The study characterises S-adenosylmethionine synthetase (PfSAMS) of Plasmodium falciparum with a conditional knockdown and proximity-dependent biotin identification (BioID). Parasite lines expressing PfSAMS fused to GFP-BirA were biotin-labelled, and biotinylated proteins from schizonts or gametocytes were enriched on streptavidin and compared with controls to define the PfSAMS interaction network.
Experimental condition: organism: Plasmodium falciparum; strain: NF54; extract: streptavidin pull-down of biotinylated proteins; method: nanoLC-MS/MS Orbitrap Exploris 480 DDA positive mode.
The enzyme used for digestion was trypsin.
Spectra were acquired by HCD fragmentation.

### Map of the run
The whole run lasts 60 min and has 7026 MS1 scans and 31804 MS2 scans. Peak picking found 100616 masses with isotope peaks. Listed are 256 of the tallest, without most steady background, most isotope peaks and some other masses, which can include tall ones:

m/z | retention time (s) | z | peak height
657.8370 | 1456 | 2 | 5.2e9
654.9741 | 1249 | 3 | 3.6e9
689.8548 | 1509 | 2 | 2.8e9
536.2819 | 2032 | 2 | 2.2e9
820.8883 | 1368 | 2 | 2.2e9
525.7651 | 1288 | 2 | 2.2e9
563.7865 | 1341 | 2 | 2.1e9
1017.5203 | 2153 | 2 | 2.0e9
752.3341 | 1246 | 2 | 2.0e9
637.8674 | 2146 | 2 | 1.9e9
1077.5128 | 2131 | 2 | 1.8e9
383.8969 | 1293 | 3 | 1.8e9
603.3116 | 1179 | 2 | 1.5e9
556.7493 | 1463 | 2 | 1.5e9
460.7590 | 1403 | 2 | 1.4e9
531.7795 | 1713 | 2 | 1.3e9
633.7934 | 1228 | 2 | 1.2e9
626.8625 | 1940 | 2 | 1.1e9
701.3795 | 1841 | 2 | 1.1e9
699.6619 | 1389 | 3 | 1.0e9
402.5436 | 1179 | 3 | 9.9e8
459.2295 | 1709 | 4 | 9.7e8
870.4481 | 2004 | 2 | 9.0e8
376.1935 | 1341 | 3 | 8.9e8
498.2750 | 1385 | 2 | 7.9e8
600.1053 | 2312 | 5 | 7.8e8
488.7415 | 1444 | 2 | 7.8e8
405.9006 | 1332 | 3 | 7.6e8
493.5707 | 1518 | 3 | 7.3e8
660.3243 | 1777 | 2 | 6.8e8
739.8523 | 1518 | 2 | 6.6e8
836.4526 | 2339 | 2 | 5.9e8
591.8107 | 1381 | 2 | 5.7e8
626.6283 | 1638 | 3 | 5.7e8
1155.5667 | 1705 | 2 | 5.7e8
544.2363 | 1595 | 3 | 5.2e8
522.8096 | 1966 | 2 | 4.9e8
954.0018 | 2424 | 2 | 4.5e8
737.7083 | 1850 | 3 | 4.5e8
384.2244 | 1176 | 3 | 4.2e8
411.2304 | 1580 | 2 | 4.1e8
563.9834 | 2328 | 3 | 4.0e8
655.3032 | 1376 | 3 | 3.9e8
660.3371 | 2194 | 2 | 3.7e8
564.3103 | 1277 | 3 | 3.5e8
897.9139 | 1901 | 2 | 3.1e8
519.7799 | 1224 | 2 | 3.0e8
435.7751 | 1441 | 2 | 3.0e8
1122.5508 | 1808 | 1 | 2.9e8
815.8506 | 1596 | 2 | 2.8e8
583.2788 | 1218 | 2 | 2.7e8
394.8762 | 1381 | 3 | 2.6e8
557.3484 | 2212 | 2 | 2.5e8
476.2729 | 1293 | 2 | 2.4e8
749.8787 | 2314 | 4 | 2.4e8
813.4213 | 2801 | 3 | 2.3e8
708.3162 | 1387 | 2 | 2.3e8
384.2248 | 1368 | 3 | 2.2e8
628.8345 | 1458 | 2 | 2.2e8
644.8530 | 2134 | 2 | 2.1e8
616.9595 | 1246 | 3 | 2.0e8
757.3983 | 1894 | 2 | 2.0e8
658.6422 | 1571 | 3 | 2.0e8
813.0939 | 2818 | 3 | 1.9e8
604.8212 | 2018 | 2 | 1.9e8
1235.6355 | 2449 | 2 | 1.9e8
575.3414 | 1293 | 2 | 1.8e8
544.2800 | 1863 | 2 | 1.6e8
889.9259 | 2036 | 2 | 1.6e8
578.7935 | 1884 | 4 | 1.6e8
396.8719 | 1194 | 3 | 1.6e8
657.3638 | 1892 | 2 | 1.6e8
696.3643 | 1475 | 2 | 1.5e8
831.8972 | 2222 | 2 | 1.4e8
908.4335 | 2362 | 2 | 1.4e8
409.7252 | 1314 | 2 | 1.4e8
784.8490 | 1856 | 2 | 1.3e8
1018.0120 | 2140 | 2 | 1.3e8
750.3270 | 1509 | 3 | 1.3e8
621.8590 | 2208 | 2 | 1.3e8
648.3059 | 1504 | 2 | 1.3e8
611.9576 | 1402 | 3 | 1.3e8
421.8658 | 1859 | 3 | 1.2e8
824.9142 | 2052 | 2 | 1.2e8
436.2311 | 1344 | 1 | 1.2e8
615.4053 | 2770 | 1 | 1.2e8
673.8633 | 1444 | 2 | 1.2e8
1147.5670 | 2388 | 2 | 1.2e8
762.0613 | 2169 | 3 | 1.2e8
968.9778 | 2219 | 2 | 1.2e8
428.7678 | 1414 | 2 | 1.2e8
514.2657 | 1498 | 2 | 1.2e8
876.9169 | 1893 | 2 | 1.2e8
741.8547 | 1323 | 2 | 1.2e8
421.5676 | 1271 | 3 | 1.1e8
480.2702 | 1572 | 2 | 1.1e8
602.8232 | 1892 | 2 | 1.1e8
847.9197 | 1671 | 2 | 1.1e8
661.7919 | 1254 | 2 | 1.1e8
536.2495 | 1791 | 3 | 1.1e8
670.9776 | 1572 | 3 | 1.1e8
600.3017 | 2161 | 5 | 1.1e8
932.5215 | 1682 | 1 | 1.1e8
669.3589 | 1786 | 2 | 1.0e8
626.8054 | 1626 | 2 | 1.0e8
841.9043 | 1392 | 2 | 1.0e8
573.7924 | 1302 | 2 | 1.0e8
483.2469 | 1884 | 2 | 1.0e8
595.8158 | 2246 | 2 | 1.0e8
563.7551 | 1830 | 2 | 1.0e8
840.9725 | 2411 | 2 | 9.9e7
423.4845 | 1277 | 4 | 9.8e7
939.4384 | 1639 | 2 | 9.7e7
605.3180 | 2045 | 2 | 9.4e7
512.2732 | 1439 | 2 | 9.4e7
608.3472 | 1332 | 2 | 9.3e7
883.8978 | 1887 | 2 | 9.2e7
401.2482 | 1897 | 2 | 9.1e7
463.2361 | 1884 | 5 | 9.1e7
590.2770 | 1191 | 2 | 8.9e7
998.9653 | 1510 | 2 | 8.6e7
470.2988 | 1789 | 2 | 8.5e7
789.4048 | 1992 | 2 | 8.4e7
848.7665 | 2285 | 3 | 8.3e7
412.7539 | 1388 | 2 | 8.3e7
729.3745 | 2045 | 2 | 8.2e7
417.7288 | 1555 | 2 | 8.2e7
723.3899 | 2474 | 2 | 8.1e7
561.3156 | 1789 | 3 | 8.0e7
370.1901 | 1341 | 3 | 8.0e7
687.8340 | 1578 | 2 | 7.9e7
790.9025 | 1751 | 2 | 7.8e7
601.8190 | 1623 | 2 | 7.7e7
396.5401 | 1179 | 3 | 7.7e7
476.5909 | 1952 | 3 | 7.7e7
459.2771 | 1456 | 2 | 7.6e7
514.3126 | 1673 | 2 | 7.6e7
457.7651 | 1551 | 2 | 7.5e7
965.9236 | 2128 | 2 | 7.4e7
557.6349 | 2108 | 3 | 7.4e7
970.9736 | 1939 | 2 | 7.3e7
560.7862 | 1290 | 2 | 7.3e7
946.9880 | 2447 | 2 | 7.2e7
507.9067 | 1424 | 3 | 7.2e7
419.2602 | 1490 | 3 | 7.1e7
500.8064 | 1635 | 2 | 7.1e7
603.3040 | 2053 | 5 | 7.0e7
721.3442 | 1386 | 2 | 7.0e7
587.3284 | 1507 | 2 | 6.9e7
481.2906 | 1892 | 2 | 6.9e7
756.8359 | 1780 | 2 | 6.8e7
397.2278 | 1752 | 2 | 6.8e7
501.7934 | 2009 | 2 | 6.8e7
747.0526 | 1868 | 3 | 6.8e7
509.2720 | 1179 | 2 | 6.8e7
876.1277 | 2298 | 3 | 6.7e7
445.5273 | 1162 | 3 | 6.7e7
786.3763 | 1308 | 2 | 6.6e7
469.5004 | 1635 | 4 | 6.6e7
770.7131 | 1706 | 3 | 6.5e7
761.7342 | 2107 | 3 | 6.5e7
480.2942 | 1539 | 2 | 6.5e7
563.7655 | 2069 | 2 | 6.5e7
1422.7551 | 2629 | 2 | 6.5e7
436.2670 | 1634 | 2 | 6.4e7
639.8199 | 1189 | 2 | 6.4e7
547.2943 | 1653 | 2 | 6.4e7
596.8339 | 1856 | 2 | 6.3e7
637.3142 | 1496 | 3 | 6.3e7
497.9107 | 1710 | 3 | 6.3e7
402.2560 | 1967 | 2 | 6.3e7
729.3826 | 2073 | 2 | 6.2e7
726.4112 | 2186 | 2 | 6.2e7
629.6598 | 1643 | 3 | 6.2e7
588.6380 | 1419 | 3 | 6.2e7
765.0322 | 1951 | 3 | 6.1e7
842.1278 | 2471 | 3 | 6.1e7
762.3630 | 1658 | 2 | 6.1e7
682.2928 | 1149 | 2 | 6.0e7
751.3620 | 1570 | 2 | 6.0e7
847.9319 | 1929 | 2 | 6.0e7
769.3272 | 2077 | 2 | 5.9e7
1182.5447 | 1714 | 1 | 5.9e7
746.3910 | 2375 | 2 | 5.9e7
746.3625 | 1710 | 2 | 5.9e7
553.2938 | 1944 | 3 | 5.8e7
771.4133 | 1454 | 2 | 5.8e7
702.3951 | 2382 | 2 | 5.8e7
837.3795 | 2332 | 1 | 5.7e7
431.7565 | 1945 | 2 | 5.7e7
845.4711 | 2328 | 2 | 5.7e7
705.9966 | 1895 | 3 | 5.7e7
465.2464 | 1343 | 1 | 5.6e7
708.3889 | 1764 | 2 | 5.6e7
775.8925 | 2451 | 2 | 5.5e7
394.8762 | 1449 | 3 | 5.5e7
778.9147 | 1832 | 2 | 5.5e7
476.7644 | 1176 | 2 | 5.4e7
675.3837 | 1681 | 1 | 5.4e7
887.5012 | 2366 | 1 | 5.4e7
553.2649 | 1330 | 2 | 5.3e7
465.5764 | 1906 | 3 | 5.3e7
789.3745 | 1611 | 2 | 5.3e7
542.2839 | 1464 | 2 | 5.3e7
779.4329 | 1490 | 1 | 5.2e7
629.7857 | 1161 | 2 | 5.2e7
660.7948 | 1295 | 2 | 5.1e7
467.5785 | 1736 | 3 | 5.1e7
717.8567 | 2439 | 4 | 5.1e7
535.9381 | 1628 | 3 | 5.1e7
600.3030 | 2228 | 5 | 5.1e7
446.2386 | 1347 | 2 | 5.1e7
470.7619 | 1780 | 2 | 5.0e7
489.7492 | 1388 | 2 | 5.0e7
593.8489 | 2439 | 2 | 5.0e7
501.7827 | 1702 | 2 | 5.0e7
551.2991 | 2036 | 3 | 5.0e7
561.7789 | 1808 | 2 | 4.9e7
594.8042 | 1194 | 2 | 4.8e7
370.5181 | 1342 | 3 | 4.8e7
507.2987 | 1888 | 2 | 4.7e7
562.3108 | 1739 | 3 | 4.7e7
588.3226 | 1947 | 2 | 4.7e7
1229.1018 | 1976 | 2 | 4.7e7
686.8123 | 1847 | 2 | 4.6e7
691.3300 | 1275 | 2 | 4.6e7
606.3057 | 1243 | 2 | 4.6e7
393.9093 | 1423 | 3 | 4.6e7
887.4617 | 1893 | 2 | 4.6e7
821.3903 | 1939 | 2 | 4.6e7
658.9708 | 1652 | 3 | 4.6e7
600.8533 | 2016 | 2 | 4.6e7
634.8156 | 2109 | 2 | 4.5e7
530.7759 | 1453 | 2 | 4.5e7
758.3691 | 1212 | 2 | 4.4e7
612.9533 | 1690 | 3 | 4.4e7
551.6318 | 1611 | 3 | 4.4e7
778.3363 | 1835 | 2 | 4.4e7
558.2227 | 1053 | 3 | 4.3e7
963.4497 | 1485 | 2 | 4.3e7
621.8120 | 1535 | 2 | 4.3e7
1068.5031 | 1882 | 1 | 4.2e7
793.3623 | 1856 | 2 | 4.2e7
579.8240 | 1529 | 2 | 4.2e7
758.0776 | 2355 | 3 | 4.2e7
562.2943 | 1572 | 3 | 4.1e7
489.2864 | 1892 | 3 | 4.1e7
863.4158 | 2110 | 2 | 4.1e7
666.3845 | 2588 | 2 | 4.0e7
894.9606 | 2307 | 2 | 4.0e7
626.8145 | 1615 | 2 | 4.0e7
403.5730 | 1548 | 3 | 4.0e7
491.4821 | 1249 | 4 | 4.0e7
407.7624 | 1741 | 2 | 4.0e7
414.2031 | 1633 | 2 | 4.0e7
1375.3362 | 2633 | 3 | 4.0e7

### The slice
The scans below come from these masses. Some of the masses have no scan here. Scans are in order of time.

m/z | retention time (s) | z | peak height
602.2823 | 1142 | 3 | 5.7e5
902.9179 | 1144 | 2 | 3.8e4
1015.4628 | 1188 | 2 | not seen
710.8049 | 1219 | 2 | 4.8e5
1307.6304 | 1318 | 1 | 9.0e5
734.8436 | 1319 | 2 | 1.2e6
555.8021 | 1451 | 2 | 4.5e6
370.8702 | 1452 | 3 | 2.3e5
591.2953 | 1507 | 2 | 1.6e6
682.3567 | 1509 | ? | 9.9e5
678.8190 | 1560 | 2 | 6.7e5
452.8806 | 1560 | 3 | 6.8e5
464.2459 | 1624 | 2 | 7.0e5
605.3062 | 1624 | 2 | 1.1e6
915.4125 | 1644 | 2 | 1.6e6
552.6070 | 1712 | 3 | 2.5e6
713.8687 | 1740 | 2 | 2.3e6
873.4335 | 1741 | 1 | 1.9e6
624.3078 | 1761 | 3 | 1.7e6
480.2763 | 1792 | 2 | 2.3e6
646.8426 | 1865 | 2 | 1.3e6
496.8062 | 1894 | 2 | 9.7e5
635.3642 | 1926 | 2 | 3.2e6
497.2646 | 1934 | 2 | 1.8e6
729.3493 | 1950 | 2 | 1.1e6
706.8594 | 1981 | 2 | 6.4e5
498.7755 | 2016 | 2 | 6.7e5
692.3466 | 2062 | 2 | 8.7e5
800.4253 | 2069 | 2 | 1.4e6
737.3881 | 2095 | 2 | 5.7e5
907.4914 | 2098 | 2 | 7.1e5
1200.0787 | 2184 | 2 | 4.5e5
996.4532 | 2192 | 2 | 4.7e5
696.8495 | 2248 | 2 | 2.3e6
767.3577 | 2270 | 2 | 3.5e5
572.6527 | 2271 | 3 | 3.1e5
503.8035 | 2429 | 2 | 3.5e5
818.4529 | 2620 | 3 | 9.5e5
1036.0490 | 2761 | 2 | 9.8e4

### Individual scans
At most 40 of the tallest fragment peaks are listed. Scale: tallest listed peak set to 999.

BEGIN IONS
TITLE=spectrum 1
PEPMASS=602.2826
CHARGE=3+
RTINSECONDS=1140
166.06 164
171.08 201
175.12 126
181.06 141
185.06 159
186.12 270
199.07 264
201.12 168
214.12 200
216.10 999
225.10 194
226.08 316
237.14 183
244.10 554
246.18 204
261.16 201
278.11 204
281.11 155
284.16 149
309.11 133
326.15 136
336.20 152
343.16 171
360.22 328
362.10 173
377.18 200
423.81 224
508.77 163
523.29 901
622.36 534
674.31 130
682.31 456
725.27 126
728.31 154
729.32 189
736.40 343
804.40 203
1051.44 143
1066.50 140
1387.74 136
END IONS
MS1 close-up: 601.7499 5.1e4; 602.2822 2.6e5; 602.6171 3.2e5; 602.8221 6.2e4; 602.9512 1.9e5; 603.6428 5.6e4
Plausible peptides:
- NEVVHC[+57.0215]DNTNVYNVK: 0.99
Matched peaks: 186.12 [int NV-CO] | 214.12 [int NV] | 216.10 [a_2] | 226.08 [b_2-H2O] | 237.14 [int VH] | 244.10 [b_2] | 246.18 [y_2] | 278.11 [int YN] | 336.20 [int VVH] | 343.16 [b_3] | 360.22 [y_3] | 377.18 [int NVY] | 523.29 [y_4] | 622.36 [y_5] | 682.31 [y_11++] | 736.40 [y_6] | 1051.44 [b_9-H2O] | 1066.50 [y_9]

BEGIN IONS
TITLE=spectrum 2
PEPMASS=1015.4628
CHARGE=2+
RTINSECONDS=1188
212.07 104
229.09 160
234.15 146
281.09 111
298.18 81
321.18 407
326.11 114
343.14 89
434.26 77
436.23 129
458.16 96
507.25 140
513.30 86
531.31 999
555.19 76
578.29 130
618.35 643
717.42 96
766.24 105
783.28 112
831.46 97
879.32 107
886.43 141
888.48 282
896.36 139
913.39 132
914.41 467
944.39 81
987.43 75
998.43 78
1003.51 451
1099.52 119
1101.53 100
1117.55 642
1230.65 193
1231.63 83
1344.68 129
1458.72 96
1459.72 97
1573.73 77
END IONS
Plausible peptides: none found

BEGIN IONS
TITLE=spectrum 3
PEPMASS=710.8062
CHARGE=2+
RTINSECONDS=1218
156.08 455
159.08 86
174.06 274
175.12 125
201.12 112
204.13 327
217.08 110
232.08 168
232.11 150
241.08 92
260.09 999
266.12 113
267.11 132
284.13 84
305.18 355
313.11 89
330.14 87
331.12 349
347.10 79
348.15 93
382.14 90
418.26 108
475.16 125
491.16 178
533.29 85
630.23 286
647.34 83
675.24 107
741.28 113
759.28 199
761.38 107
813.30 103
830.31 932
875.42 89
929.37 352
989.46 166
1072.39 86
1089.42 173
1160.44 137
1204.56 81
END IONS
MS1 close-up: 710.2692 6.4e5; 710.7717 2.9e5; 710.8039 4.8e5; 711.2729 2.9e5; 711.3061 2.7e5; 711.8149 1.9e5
Plausible peptides:
- [+42.0106]-MEENNNNDLTGK: 0.99
Matched peaks: 174.06 [b_1] | 204.13 [y_2] | 305.18 [y_3] | 418.26 [y_4] | 533.29 [y_5] | 647.34 [y_6] | 761.38 [y_7] | 875.42 [y_8] | 989.46 [y_9]

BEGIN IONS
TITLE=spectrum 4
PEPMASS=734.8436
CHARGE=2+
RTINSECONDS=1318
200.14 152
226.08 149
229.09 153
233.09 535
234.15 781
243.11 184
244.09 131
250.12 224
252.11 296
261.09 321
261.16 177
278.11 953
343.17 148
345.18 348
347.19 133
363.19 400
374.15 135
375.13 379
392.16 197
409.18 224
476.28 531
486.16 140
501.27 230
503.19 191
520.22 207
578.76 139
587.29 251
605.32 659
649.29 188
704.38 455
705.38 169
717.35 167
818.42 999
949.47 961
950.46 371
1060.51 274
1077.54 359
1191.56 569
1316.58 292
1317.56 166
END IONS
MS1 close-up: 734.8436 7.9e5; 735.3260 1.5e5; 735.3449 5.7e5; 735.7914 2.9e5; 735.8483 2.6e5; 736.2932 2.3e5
Plausible peptides:
- YNNQMNVELESK: 0.99
Matched peaks: 229.09 [int NN] | 234.15 [y_2] | 243.11 [int NQ] | 250.12 [a_2] | 261.09 [b_2-NH3] | 278.11 [b_2] | 343.17 [int NVE] | 345.18 [y_3-H2O] | 363.19 [y_3] | 374.15 [b_3-H2O] | 375.13 [b_3-NH3] | 392.16 [b_3] | 476.28 [y_4] | 503.19 [b_4-NH3] | 520.22 [b_4] | 605.32 [y_5] | 704.38 [y_6] | 818.42 [y_7] | 949.47 [y_8] | 1060.51 [y_9-NH3] | 1077.54 [y_9] | 1191.56 [y_10]

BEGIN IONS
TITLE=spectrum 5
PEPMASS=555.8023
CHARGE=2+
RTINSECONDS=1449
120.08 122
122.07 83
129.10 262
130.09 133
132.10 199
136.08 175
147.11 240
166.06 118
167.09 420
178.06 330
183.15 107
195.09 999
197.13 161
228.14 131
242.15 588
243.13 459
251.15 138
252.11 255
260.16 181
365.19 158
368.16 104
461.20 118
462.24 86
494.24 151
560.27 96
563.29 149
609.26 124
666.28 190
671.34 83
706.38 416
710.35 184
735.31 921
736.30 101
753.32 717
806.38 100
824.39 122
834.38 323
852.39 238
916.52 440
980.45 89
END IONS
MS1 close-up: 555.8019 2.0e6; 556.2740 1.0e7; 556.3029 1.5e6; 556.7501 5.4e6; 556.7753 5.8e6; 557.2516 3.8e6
Plausible peptides:
- GHPLPSFEVK: 0.90
Matched peaks: 120.08 [imm F] | 129.10 [y_1-H2O] | 130.09 [y_1-NH3] | 147.11 [y_1] | 167.09 [a_2] | 195.09 [b_2] | 461.20 [int PSFE] | 560.27 [int PSFEV] | 671.34 [int PLPSFE] | 706.38 [y_6] | 916.52 [y_8]

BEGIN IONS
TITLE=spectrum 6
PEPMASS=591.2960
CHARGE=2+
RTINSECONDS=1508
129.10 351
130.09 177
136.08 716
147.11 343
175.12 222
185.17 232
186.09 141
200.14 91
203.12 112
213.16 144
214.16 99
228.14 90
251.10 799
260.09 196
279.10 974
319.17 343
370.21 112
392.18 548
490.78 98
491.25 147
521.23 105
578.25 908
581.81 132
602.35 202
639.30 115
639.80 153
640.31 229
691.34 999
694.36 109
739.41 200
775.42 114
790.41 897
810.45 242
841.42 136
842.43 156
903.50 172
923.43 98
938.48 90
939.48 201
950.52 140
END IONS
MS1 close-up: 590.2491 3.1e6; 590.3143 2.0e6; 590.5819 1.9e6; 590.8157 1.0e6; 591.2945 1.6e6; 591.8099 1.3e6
Plausible peptides:
- DYIVIGSDSGR: 0.99
Matched peaks: 136.08 [imm Y] | 175.12 [y_1] | 185.17 [int IV-CO] | 213.16 [int IV] | 251.10 [a_2] | 260.09 [int GSD] | 279.10 [b_2] | 319.17 [y_3] | 392.18 [b_3] | 491.25 [b_4] | 521.23 [y_5] | 578.25 [y_6] | 691.34 [y_7] | 790.41 [y_8] | 903.50 [y_9]

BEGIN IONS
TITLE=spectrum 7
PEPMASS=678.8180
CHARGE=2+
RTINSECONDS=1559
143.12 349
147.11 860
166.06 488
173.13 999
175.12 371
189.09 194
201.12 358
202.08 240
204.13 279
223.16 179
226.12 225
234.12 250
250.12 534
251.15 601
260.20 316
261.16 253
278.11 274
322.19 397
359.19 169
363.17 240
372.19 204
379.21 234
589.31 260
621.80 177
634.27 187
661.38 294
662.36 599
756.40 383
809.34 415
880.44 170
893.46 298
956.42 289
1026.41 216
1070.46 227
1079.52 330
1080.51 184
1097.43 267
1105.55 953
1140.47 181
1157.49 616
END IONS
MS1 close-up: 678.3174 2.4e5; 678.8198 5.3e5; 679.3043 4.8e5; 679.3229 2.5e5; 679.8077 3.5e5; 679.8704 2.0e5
Plausible peptides:
- NYDAHFYDALK: 0.99
Matched peaks: 147.11 [y_1] | 250.12 [a_2] | 260.20 [y_2] | 278.11 [b_2] | 621.80 [y_10++] | 756.40 [y_6] | 1079.52 [y_9] | 1097.43 [b_9]

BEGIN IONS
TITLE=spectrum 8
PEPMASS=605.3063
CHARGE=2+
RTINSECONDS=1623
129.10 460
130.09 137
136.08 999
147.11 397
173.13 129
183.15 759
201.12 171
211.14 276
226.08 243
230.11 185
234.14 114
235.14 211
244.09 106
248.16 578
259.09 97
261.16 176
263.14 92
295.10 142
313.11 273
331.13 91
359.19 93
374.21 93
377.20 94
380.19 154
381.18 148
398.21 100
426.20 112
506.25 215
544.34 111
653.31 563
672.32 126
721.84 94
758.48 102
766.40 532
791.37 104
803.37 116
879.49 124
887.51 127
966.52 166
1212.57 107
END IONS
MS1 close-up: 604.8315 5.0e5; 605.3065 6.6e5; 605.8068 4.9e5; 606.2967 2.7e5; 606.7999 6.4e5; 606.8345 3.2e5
Plausible peptides:
- ENSLLFEETK: 0.99
Matched peaks: 129.10 [y_1-H2O] | 130.09 [y_1-NH3] | 147.11 [y_1] | 173.13 [int SL-CO] | 201.12 [int SL] | 226.08 [b_2-H2O] | 244.09 [b_2] | 248.16 [y_2] | 259.09 [int EE] | 261.16 [int LF] | 313.11 [b_3-H2O] | 331.13 [b_3] | 359.19 [y_3-H2O] | 377.20 [y_3] | 426.20 [b_4-H2O] | 506.25 [y_4] | 653.31 [y_5] | 766.40 [y_6] | 879.49 [y_7] | 966.52 [y_8]

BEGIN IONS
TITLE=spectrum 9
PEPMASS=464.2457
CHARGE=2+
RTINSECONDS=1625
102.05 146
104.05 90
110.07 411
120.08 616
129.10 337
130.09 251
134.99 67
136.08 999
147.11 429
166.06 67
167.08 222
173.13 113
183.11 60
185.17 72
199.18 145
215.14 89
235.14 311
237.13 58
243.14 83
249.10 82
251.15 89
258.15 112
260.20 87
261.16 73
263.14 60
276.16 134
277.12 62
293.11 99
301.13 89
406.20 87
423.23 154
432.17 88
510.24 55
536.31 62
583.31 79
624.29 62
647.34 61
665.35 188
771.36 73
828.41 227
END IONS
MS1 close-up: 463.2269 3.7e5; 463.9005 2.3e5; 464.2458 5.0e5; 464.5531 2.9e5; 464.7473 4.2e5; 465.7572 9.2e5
Plausible peptides:
- VYELFEK: 0.99
Matched peaks: 102.05 [imm E] | 120.08 [imm F] | 129.10 [y_1-H2O] | 130.09 [y_1-NH3] | 136.08 [imm Y] | 147.11 [y_1] | 215.14 [int EL-CO] | 235.14 [a_2] | 243.14 [int EL] | 258.15 [y_2-H2O] | 261.16 [int LF] | 263.14 [b_2] | 276.16 [y_2] | 277.12 [int FE] | 293.11 [int YE] | 406.20 [y_3-NH3] | 423.23 [y_3] | 536.31 [y_4] | 647.34 [y_5-H2O] | 665.35 [y_5] | 828.41 [y_6]

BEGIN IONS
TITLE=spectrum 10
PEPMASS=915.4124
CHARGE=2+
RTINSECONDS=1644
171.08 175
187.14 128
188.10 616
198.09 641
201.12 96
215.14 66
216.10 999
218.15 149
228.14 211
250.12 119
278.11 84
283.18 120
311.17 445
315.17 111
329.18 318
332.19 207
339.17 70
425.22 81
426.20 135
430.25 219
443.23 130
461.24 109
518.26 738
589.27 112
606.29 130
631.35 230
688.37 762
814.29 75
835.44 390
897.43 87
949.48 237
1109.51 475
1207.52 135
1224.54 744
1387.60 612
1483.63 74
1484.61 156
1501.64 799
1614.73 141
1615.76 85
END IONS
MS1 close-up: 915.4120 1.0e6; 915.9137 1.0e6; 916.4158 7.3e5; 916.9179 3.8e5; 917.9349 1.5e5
Plausible peptides:
- NTINYDC[+57.0215]NFGLGENAK: 0.99
Matched peaks: 187.14 [int TI-CO] | 188.10 [a_2] | 198.09 [b_2-H2O] | 201.12 [y_2-NH3] | 215.14 [int TI] | 216.10 [b_2] | 218.15 [y_2] | 228.14 [int IN] | 250.12 [int NY-CO] | 278.11 [int NY] | 311.17 [b_3-H2O] | 315.17 [y_3-NH3] | 329.18 [b_3] | 332.19 [y_3] | 425.22 [b_4-H2O] | 426.20 [b_4-NH3] | 443.23 [b_4] | 461.24 [y_4] | 518.26 [y_5] | 589.27 [b_5-NH3] | 606.29 [b_5] | 631.35 [y_6] | 688.37 [y_7] | 835.44 [y_8] | 949.48 [y_9] | 1109.51 [y_10] | 1207.52 [y_11-NH3] | 1224.54 [y_11] | 1387.60 [y_12] | 1483.63 [y_13-H2O] | 1484.61 [y_13-NH3] | 1501.64 [y_13] | 1614.73 [y_14]

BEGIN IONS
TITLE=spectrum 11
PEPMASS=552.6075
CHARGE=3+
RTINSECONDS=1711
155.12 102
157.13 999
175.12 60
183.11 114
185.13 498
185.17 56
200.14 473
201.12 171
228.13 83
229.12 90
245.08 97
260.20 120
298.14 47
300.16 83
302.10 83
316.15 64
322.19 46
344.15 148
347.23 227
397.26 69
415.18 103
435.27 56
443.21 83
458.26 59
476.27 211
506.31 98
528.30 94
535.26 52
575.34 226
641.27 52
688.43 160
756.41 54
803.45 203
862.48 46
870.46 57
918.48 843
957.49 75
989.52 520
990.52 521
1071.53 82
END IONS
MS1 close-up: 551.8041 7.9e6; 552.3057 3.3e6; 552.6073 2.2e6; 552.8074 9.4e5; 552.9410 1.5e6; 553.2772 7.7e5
Plausible peptides:
- NIEDINSNDIMHIK: 0.99
Matched peaks: 200.14 [a_2] | 228.13 [b_2] | 260.20 [y_2] | 397.26 [y_3] | 528.30 [y_4] | 756.41 [y_6] | 870.46 [y_7] | 957.49 [y_8] | 1071.53 [y_9]

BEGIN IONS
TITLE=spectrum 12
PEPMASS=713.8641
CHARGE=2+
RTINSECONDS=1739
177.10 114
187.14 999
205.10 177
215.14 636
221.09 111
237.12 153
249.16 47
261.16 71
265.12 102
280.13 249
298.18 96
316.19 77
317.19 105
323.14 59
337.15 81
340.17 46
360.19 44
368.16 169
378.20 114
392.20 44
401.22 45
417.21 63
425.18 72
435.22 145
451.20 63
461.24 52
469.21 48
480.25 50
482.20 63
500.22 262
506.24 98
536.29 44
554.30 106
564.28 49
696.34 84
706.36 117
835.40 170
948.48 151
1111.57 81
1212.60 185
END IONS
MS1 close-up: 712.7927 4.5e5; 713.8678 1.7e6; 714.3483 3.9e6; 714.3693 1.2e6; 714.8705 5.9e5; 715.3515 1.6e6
Plausible peptides:
- TITYIESINMNK: 0.90
Matched peaks: 187.14 [a_2] | 215.14 [b_2] | 237.12 [int TY-CO] | 261.16 [y_2] | 265.12 [int TY] | 298.18 [b_3-H2O] | 316.19 [b_3] | 360.19 [int ITY-H2O] | 378.20 [int ITY] | 392.20 [y_3] | 461.24 [b_4-H2O] | 506.24 [y_4] | 706.36 [y_6] | 835.40 [y_7] | 948.48 [y_8] | 1212.60 [y_10]

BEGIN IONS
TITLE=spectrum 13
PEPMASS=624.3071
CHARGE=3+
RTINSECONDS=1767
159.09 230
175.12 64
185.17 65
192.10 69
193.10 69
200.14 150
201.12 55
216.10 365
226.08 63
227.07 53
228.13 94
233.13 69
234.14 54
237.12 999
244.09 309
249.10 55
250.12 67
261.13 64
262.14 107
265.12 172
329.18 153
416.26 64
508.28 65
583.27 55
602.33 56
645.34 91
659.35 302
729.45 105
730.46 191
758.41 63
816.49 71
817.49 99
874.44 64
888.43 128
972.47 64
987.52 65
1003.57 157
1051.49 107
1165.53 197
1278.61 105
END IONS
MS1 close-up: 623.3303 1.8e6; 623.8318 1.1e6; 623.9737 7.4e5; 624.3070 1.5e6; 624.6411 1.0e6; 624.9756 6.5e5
Plausible peptides:
- TYTNLLNYNEHFVDK: 0.99
Matched peaks: 237.12 [a_2] | 262.14 [y_2] | 265.12 [b_2] | 329.18 [int TNL] | 508.28 [y_4] | 583.27 [y_9++] | 645.34 [y_5] | 888.43 [y_7] | 1051.49 [y_8] | 1165.53 [y_9] | 1278.61 [y_10]

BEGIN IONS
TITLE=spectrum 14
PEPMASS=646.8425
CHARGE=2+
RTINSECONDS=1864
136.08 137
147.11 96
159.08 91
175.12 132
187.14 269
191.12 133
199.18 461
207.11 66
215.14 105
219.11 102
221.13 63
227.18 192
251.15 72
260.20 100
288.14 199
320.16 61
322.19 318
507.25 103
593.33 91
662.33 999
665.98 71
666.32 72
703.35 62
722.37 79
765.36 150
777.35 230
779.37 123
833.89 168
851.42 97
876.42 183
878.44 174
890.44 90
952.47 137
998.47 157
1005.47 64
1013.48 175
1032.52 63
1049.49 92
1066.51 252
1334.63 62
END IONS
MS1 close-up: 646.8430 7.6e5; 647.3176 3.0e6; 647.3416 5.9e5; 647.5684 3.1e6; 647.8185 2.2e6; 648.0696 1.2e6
Plausible peptides:
- LLNTEEFADLK: 0.99
Matched peaks: 147.11 [y_1] | 199.18 [a_2] | 227.18 [b_2] | 260.20 [y_2] | 593.33 [y_5] | 722.37 [y_6] | 851.42 [y_7] | 952.47 [y_8] | 1049.49 [y_9-NH3] | 1066.51 [y_9]

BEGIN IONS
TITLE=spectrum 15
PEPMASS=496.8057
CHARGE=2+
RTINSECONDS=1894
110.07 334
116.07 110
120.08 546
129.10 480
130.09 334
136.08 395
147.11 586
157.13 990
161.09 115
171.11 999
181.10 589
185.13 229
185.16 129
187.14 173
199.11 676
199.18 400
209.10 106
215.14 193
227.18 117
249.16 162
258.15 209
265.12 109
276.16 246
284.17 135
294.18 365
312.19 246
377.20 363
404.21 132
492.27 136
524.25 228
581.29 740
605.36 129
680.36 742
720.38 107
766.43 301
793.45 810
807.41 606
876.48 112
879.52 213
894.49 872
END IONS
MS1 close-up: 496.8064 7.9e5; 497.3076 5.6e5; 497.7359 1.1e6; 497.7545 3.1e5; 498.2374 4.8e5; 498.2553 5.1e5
Plausible peptides:
- ILTYLLEK: 0.98
Matched peaks: 129.10 [y_1-H2O] | 130.09 [y_1-NH3] | 136.08 [imm Y] | 147.11 [y_1] | 199.18 [a_2] | 227.18 [b_2] | 258.15 [y_2-H2O] | 276.16 [y_2] | 766.43 [y_6] | 879.52 [y_7]

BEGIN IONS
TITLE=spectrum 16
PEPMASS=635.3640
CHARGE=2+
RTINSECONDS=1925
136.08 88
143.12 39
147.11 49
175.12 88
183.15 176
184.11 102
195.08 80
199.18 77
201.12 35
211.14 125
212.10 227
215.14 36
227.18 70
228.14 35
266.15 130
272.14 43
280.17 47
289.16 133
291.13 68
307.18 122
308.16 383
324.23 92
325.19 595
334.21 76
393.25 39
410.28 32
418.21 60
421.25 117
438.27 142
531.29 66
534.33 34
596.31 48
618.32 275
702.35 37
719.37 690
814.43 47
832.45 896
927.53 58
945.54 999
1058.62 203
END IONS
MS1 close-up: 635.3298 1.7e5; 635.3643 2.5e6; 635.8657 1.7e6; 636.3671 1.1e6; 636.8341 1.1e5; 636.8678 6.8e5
Plausible peptides:
- NPILLTSLENR: 0.99
Matched peaks: 175.12 [y_1] | 183.15 [int PI-CO] | 184.11 [a_2] | 195.08 [b_2-NH3] | 199.18 [int IL-CO] | 201.12 [int SL] | 211.14 [int PI] | 212.10 [b_2] | 215.14 [int LT] | 227.18 [int IL] | 272.14 [y_2-NH3] | 289.16 [y_2] | 307.18 [b_3-H2O] | 308.16 [b_3-NH3] | 324.23 [int PIL] | 325.19 [b_3] | 410.28 [a_4] | 418.21 [y_3] | 421.25 [b_4-NH3] | 438.27 [b_4] | 531.29 [y_4] | 534.33 [b_5-NH3] | 618.32 [y_5] | 702.35 [y_6-NH3] | 719.37 [y_6] | 832.45 [y_7] | 927.53 [y_8-H2O] | 945.54 [y_8] | 1058.62 [y_9]

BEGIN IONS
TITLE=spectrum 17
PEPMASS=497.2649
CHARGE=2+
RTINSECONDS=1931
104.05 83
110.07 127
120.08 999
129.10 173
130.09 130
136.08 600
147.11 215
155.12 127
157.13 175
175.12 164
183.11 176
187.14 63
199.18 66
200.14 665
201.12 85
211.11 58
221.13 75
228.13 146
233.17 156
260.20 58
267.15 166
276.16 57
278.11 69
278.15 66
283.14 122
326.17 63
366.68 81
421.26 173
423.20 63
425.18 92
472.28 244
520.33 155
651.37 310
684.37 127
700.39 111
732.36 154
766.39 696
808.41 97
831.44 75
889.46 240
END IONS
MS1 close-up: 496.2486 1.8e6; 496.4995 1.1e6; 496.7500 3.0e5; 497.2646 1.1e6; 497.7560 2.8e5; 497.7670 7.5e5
Plausible peptides:
- NLDMVFVR: 0.99
Matched peaks: 104.05 [imm M] | 120.08 [imm F] | 175.12 [y_1] | 200.14 [a_2] | 211.11 [b_2-NH3] | 228.13 [b_2] | 421.26 [y_3] | 520.33 [y_4] | 651.37 [y_5] | 766.39 [y_6]

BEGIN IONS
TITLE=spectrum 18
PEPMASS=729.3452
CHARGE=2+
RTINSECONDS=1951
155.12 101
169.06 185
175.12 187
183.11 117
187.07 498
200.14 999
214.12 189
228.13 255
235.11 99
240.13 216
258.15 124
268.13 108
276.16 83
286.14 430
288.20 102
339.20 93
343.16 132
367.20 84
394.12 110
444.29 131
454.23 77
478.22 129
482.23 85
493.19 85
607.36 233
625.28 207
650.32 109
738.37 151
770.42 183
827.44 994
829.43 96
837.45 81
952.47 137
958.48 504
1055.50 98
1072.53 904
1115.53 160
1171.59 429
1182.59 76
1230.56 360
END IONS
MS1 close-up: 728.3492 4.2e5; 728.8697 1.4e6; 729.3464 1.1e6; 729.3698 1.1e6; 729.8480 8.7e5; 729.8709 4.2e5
Plausible peptides:
- NIDYDVIFSDEK: 0.99
Matched peaks: 200.14 [a_2] | 228.13 [b_2] | 258.15 [y_2-H2O] | 276.16 [y_2] | 343.16 [b_3] | 394.12 [int DYD] | 478.22 [y_4] | 493.19 [int DYDV] | 625.28 [y_5] | 738.37 [y_6] | 837.45 [y_7] | 952.47 [y_8] | 1115.53 [y_9] | 1230.56 [y_10]
Likely also present: EGVVNMGYYGVLR (2+), giving 175.12 [y_1] | 187.07 [b_2] | 286.14 [b_3] | 288.20 [y_2] | 444.29 [y_4] | 607.36 [y_5] | 770.42 [y_6] | 827.44 [y_7] | 958.48 [y_8] | 1072.53 [y_9] | 1171.59 [y_10]

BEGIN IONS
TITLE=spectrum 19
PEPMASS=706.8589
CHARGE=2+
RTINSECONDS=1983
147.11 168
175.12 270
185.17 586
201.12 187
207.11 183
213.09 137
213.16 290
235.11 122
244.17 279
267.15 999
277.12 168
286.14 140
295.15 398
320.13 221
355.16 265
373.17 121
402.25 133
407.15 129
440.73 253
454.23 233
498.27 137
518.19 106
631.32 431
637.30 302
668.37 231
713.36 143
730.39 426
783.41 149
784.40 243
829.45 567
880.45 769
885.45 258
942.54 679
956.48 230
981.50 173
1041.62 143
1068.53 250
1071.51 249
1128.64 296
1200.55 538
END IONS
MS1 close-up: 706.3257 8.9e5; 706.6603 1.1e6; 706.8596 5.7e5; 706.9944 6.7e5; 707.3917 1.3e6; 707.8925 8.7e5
Plausible peptides:
- IVEDATAYLFDR: 0.99
Matched peaks: 175.12 [y_1] | 185.17 [a_2] | 213.16 [b_2] | 713.36 [y_5] | 784.40 [y_6] | 885.45 [y_7] | 956.48 [y_8] | 1071.51 [y_9] | 1200.55 [y_10]

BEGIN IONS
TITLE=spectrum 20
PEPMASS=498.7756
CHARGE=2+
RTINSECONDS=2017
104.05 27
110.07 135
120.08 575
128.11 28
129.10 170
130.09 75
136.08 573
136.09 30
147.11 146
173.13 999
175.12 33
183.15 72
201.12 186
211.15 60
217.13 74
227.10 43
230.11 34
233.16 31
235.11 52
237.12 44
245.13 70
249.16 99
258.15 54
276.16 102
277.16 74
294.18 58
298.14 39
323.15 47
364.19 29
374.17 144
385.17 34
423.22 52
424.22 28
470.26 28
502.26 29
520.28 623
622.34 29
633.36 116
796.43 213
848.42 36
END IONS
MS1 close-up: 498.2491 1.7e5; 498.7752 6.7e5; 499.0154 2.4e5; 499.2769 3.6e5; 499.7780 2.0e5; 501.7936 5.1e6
Plausible peptides:
- SLYLPFEK: 0.99
Matched peaks: 120.08 [imm F] | 129.10 [y_1-H2O] | 130.09 [y_1-NH3] | 136.08 [imm Y] | 147.11 [y_1] | 173.13 [a_2] | 183.15 [int LP-CO] | 201.12 [b_2] | 211.15 [int LP] | 217.13 [int PF-CO] | 245.13 [int PF] | 249.16 [int LY-CO] | 258.15 [y_2-H2O] | 276.16 [y_2] | 277.16 [int LY] | 364.19 [b_3] | 374.17 [int PFE] | 423.22 [y_3] | 502.26 [y_4-H2O] | 520.28 [y_4] | 633.36 [y_5] | 796.43 [y_6]

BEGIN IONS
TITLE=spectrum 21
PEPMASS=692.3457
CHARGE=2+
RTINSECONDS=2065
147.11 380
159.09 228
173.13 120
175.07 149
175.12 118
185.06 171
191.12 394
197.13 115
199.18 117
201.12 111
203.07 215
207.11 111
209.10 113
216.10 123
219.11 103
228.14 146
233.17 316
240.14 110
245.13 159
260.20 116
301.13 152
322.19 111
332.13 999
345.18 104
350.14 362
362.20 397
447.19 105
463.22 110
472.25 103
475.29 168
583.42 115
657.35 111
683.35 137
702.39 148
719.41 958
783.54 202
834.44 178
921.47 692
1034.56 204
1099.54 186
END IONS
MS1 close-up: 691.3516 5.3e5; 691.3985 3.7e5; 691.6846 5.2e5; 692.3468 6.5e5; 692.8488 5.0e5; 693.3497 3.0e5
Plausible peptides:
- DSFISDPFINTK: 0.99
Matched peaks: 147.11 [y_1] | 173.13 [int IS-CO] | 175.07 [a_2] | 185.06 [b_2-H2O] | 201.12 [int IS] | 203.07 [b_2] | 216.10 [int NT] | 228.14 [int IN] | 245.13 [int PF] | 332.13 [b_3-H2O] | 345.18 [y_3-NH3] | 350.14 [b_3] | 362.20 [y_3] | 447.19 [int SDPF] | 463.22 [b_4] | 472.25 [int PFIN] | 475.29 [y_4] | 683.35 [precursor-H2O++] | 702.39 [y_6-NH3] | 719.41 [y_6] | 834.44 [y_7] | 921.47 [y_8] | 1034.56 [y_9]

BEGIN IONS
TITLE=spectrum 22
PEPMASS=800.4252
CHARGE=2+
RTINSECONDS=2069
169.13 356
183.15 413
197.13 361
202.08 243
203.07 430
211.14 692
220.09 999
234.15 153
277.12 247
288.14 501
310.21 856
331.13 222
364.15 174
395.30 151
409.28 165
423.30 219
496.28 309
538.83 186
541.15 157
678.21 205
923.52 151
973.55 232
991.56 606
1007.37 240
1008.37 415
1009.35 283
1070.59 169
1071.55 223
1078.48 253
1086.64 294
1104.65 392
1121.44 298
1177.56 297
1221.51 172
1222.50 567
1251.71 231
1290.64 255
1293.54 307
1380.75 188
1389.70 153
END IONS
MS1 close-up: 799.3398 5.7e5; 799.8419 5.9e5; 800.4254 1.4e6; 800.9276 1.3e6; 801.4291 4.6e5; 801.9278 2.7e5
Plausible peptides: no reliable match

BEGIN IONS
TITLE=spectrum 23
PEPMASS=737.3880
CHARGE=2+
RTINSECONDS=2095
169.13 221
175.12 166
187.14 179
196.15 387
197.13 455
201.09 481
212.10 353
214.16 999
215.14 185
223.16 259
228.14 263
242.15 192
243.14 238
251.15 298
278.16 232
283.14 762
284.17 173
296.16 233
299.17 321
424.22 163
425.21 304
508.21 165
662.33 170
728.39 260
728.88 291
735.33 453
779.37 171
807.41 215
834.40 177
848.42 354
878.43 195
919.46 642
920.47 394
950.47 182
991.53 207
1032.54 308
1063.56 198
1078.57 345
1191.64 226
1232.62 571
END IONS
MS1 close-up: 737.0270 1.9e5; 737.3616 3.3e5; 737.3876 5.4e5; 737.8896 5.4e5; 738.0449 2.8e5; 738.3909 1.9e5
Plausible peptides:
- QIAEIAINLDDMK: 0.99
Matched peaks: 201.09 [int AE] | 214.16 [a_2] | 215.14 [int EI-CO] | 228.14 [int IN] | 242.15 [b_2] | 243.14 [int EI] | 278.16 [y_2] | 296.16 [b_3-NH3] | 299.17 [int AIN] | 424.22 [b_4-H2O] | 425.21 [b_4-NH3] | 508.21 [y_4] | 735.33 [y_6] | 848.42 [y_7] | 919.46 [y_8] | 1032.54 [y_9] | 1232.62 [y_11]

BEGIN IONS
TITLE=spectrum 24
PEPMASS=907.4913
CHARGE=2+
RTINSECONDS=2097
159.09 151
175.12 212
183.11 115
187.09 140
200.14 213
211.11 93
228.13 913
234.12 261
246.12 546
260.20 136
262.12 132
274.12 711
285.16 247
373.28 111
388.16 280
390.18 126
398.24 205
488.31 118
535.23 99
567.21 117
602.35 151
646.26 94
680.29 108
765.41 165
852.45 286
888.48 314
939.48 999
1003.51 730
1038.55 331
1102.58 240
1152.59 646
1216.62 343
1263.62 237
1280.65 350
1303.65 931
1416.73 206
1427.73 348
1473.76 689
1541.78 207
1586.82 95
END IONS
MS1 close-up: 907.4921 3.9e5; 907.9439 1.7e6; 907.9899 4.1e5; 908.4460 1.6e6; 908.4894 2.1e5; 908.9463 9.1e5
Plausible peptides:
- INIGLSNVDQTEELIR: 0.99
Matched peaks: 175.12 [y_1] | 200.14 [a_2] | 211.11 [b_2-NH3] | 228.13 [b_2] | 285.16 [int NIG] | 398.24 [b_4] | 888.48 [y_7] | 1003.51 [y_8] | 1102.58 [y_9] | 1216.62 [y_10] | 1303.65 [y_11] | 1416.73 [y_12] | 1473.76 [y_13]

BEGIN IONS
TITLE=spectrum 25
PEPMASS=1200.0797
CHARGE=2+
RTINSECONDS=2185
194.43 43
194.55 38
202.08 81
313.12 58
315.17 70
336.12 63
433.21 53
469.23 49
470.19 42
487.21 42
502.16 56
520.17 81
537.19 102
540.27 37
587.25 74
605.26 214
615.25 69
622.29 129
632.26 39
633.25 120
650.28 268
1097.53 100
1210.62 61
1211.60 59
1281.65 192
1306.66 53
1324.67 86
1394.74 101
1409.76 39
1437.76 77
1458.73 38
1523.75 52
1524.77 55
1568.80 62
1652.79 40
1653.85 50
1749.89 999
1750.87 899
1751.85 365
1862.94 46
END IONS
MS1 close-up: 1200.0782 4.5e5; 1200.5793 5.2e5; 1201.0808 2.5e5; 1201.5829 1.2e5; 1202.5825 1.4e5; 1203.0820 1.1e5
Plausible peptides:
- YGDSNLPEEIAIRPTSETIMY: 0.99
Matched peaks: 202.08 [int SN] | 313.12 [y_2] | 315.17 [int SNL] | 336.12 [b_3] | 469.23 [int LPEE] | 520.17 [b_5-NH3] | 537.19 [b_5] | 540.27 [int PEEIA] | 622.29 [a_6] | 632.26 [b_6-H2O] | 633.25 [b_6-NH3] | 650.28 [b_6] | 1097.53 [y_9] | 1210.62 [y_10] | 1281.65 [y_11] | 1394.74 [y_12] | 1458.73 [b_13] | 1652.79 [y_14] | 1749.89 [y_15] | 1862.94 [y_16]

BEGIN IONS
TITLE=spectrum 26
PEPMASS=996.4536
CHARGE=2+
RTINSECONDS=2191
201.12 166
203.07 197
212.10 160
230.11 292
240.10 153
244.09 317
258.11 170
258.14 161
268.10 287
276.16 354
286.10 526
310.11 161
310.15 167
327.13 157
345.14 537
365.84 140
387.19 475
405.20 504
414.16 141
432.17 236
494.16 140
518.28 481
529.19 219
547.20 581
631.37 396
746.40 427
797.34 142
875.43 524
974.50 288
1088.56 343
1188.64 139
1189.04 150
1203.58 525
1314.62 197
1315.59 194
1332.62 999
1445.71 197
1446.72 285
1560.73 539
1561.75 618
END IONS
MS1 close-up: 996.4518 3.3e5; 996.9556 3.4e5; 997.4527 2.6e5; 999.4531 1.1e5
Plausible peptides:
- DSTQDIEDNVEDLIEEK: 0.99
Matched peaks: 203.07 [b_2] | 212.10 [int TQ-H2O] | 230.11 [int TQ] | 244.09 [int QD] | 258.14 [y_2-H2O] | 276.16 [y_2] | 286.10 [b_3-H2O] | 345.14 [int TQD] | 387.19 [y_3-H2O] | 405.20 [y_3] | 414.16 [b_4-H2O] | 432.17 [b_4] | 518.28 [y_4] | 529.19 [b_5-H2O] | 547.20 [b_5] | 631.37 [y_5] | 746.40 [y_6] | 875.43 [y_7] | 974.50 [y_8] | 1088.56 [y_9] | 1203.58 [y_10] | 1314.62 [y_11-H2O] | 1315.59 [y_11-NH3] | 1332.62 [y_11] | 1445.71 [y_12] | 1446.72 [y_12 M+1] | 1560.73 [y_13]

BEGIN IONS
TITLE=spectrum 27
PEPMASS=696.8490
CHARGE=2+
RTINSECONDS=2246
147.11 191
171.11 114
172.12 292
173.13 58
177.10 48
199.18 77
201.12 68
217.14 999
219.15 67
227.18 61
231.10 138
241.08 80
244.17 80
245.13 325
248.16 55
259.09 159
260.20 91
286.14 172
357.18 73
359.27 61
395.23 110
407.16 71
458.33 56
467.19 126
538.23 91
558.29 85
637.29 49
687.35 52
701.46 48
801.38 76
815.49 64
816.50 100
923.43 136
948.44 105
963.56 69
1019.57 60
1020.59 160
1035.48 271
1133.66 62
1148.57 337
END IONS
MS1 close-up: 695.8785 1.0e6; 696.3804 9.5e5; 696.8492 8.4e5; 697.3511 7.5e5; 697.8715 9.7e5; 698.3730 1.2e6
Plausible peptides:
- MILSFNEYFTK: 0.99
Matched peaks: 147.11 [y_1] | 173.13 [int LS-CO] | 199.18 [int IL-CO] | 201.12 [int LS] | 217.14 [a_2] | 227.18 [int IL] | 245.13 [b_2] | 248.16 [y_2] | 395.23 [y_3] | 407.16 [int NEY] | 558.29 [y_4] | 687.35 [y_5] | 801.38 [y_6] | 948.44 [y_7] | 1035.48 [y_8] | 1148.57 [y_9]

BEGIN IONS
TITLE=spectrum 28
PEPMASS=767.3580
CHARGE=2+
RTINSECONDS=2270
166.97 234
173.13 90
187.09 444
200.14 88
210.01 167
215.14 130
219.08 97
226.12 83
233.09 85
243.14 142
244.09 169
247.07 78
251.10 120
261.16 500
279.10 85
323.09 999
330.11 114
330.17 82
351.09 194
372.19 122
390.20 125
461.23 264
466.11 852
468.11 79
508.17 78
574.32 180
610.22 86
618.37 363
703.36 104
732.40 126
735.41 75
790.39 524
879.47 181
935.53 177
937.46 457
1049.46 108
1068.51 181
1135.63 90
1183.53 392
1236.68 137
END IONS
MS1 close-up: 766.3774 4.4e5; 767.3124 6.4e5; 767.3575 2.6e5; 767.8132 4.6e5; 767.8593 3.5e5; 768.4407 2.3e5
Plausible peptides:
- YDDNFFNPFLNK: 0.99
Matched peaks: 251.10 [a_2] | 261.16 [y_2] | 279.10 [b_2] | 508.17 [b_4] | 618.37 [y_5] | 732.40 [y_6] | 879.47 [y_7]

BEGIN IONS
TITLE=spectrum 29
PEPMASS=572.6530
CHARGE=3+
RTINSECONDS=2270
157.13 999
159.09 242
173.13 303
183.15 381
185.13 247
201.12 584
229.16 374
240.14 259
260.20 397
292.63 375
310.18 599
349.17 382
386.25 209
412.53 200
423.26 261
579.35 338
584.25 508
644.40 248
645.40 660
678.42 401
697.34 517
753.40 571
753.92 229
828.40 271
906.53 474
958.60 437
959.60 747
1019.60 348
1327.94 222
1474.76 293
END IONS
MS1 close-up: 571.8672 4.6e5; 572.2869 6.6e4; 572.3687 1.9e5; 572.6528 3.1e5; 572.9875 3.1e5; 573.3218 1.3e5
Plausible peptides:
- IPSFDHLVEVGVLYK: 0.99
Matched peaks: 183.15 [a_2] | 310.18 [y_2] | 349.17 [b_6++] | 423.26 [y_3] | 579.35 [y_5] | 584.25 [int PSFDH] | 678.42 [y_6] | 697.34 [b_6] | 753.40 [y_13++] | 906.53 [y_8] | 1019.60 [y_9]

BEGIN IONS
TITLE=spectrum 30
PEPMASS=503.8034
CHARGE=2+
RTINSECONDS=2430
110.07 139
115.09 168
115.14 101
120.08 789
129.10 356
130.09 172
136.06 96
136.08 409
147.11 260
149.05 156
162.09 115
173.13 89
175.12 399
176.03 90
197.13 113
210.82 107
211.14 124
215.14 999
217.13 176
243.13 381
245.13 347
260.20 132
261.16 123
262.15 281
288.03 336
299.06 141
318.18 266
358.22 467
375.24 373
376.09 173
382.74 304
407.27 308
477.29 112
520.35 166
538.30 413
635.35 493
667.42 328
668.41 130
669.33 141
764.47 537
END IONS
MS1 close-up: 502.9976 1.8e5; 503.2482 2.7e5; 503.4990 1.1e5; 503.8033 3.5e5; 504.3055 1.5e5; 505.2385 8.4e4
Plausible peptides:
- LEPFLFLK: 0.95
Matched peaks: 120.08 [imm F] | 129.10 [y_1-H2O] | 130.09 [y_1-NH3] | 147.11 [y_1] | 215.14 [a_2] | 217.13 [int PF-CO] | 243.13 [b_2] | 245.13 [int PF] | 260.20 [y_2] | 261.16 [int FL] | 382.74 [y_6++] | 407.27 [y_3] | 520.35 [y_4] | 667.42 [y_5] | 764.47 [y_6]

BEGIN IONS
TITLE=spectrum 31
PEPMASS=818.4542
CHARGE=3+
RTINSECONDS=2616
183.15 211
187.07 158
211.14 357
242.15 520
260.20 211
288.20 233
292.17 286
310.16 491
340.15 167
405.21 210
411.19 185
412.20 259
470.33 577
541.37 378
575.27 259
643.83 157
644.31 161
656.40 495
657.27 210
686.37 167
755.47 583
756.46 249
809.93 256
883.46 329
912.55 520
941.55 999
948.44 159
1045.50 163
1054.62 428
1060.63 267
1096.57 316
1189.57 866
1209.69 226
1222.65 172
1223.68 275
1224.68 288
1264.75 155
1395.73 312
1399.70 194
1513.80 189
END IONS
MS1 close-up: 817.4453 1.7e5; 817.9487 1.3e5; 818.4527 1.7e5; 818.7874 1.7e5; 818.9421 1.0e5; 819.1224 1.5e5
Plausible peptides:
- LQYKPLSDEDPLLWVDAPLIK: 0.99
Matched peaks: 183.15 [int PL-CO] | 187.07 [int DA] | 211.14 [int PL] | 242.15 [b_2] | 260.20 [y_2] | 292.17 [int YK] | 405.21 [b_3] | 470.33 [y_4] | 541.37 [y_5] | 643.83 [b_11++] | 656.40 [y_6] | 657.27 [int PLSDED] | 755.47 [y_7] | 941.55 [y_8] | 1054.62 [y_9] | 1189.57 [b_10] | 1264.75 [y_11] | 1399.70 [b_12]

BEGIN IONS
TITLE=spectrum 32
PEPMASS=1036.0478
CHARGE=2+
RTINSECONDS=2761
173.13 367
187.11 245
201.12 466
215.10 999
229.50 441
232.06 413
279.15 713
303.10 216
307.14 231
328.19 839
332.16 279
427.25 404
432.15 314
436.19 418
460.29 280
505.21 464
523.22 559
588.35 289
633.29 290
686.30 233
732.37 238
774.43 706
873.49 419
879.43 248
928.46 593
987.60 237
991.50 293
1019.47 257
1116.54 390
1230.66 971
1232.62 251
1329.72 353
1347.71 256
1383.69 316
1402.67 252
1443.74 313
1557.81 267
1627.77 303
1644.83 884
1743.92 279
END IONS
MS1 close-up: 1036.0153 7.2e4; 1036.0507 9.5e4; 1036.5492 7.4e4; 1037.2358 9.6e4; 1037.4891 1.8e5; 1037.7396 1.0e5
Plausible peptides:
- DVIVSNNVEDIVWQAITR: 0.99
Matched peaks: 187.11 [a_2] | 215.10 [b_2] | 328.19 [b_3] | 427.25 [b_4] | 460.29 [y_4] | 588.35 [y_5] | 774.43 [y_6] | 873.49 [y_7] | 1230.66 [y_10] | 1329.72 [y_11] | 1443.74 [y_12] | 1557.81 [y_13] | 1644.83 [y_14] | 1743.92 [y_15]

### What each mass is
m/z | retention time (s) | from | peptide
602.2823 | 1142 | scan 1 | NEVVHC[+57.0215]DNTNVYNVK
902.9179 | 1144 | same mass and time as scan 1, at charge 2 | NEVVHC[+57.0215]DNTNVYNVK
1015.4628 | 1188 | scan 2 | unknown
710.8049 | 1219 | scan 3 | [+42.0106]-MEENNNNDLTGK
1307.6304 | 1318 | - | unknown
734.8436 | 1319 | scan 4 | YNNQMNVELESK
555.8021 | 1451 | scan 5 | GHPLPSFEVK
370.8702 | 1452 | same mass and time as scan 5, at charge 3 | GHPLPSFEVK
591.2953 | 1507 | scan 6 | DYIVIGSDSGR
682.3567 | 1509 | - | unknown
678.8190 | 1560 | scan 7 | NYDAHFYDALK
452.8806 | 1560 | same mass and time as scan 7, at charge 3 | NYDAHFYDALK
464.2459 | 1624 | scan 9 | VYELFEK
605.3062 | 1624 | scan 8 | ENSLLFEETK
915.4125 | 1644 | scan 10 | NTINYDC[+57.0215]NFGLGENAK
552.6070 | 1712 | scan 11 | NIEDINSNDIMHIK
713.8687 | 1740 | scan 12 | TITYIESINMNK
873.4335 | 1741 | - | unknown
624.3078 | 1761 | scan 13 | TYTNLLNYNEHFVDK
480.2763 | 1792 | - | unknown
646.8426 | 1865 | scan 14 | LLNTEEFADLK
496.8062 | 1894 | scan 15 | ILTYLLEK
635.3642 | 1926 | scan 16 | NPILLTSLENR
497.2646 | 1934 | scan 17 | NLDMVFVR
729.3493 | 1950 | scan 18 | NIDYDVIFSDEK
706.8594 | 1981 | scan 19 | IVEDATAYLFDR
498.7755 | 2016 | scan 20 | SLYLPFEK
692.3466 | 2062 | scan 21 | DSFISDPFINTK
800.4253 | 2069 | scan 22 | unknown
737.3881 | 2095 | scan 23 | QIAEIAINLDDMK
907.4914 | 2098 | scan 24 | INIGLSNVDQTEELIR
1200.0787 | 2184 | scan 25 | YGDSNLPEEIAIRPTSETIMY
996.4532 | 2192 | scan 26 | DSTQDIEDNVEDLIEEK
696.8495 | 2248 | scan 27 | MILSFNEYFTK
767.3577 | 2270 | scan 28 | YDDNFFNPFLNK
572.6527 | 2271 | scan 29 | IPSFDHLVEVGVLYK
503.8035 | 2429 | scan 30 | LEPFLFLK
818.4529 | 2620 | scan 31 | LQYKPLSDEDPLLWVDAPLIK
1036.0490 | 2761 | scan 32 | DVIVSNNVEDIVWQAITR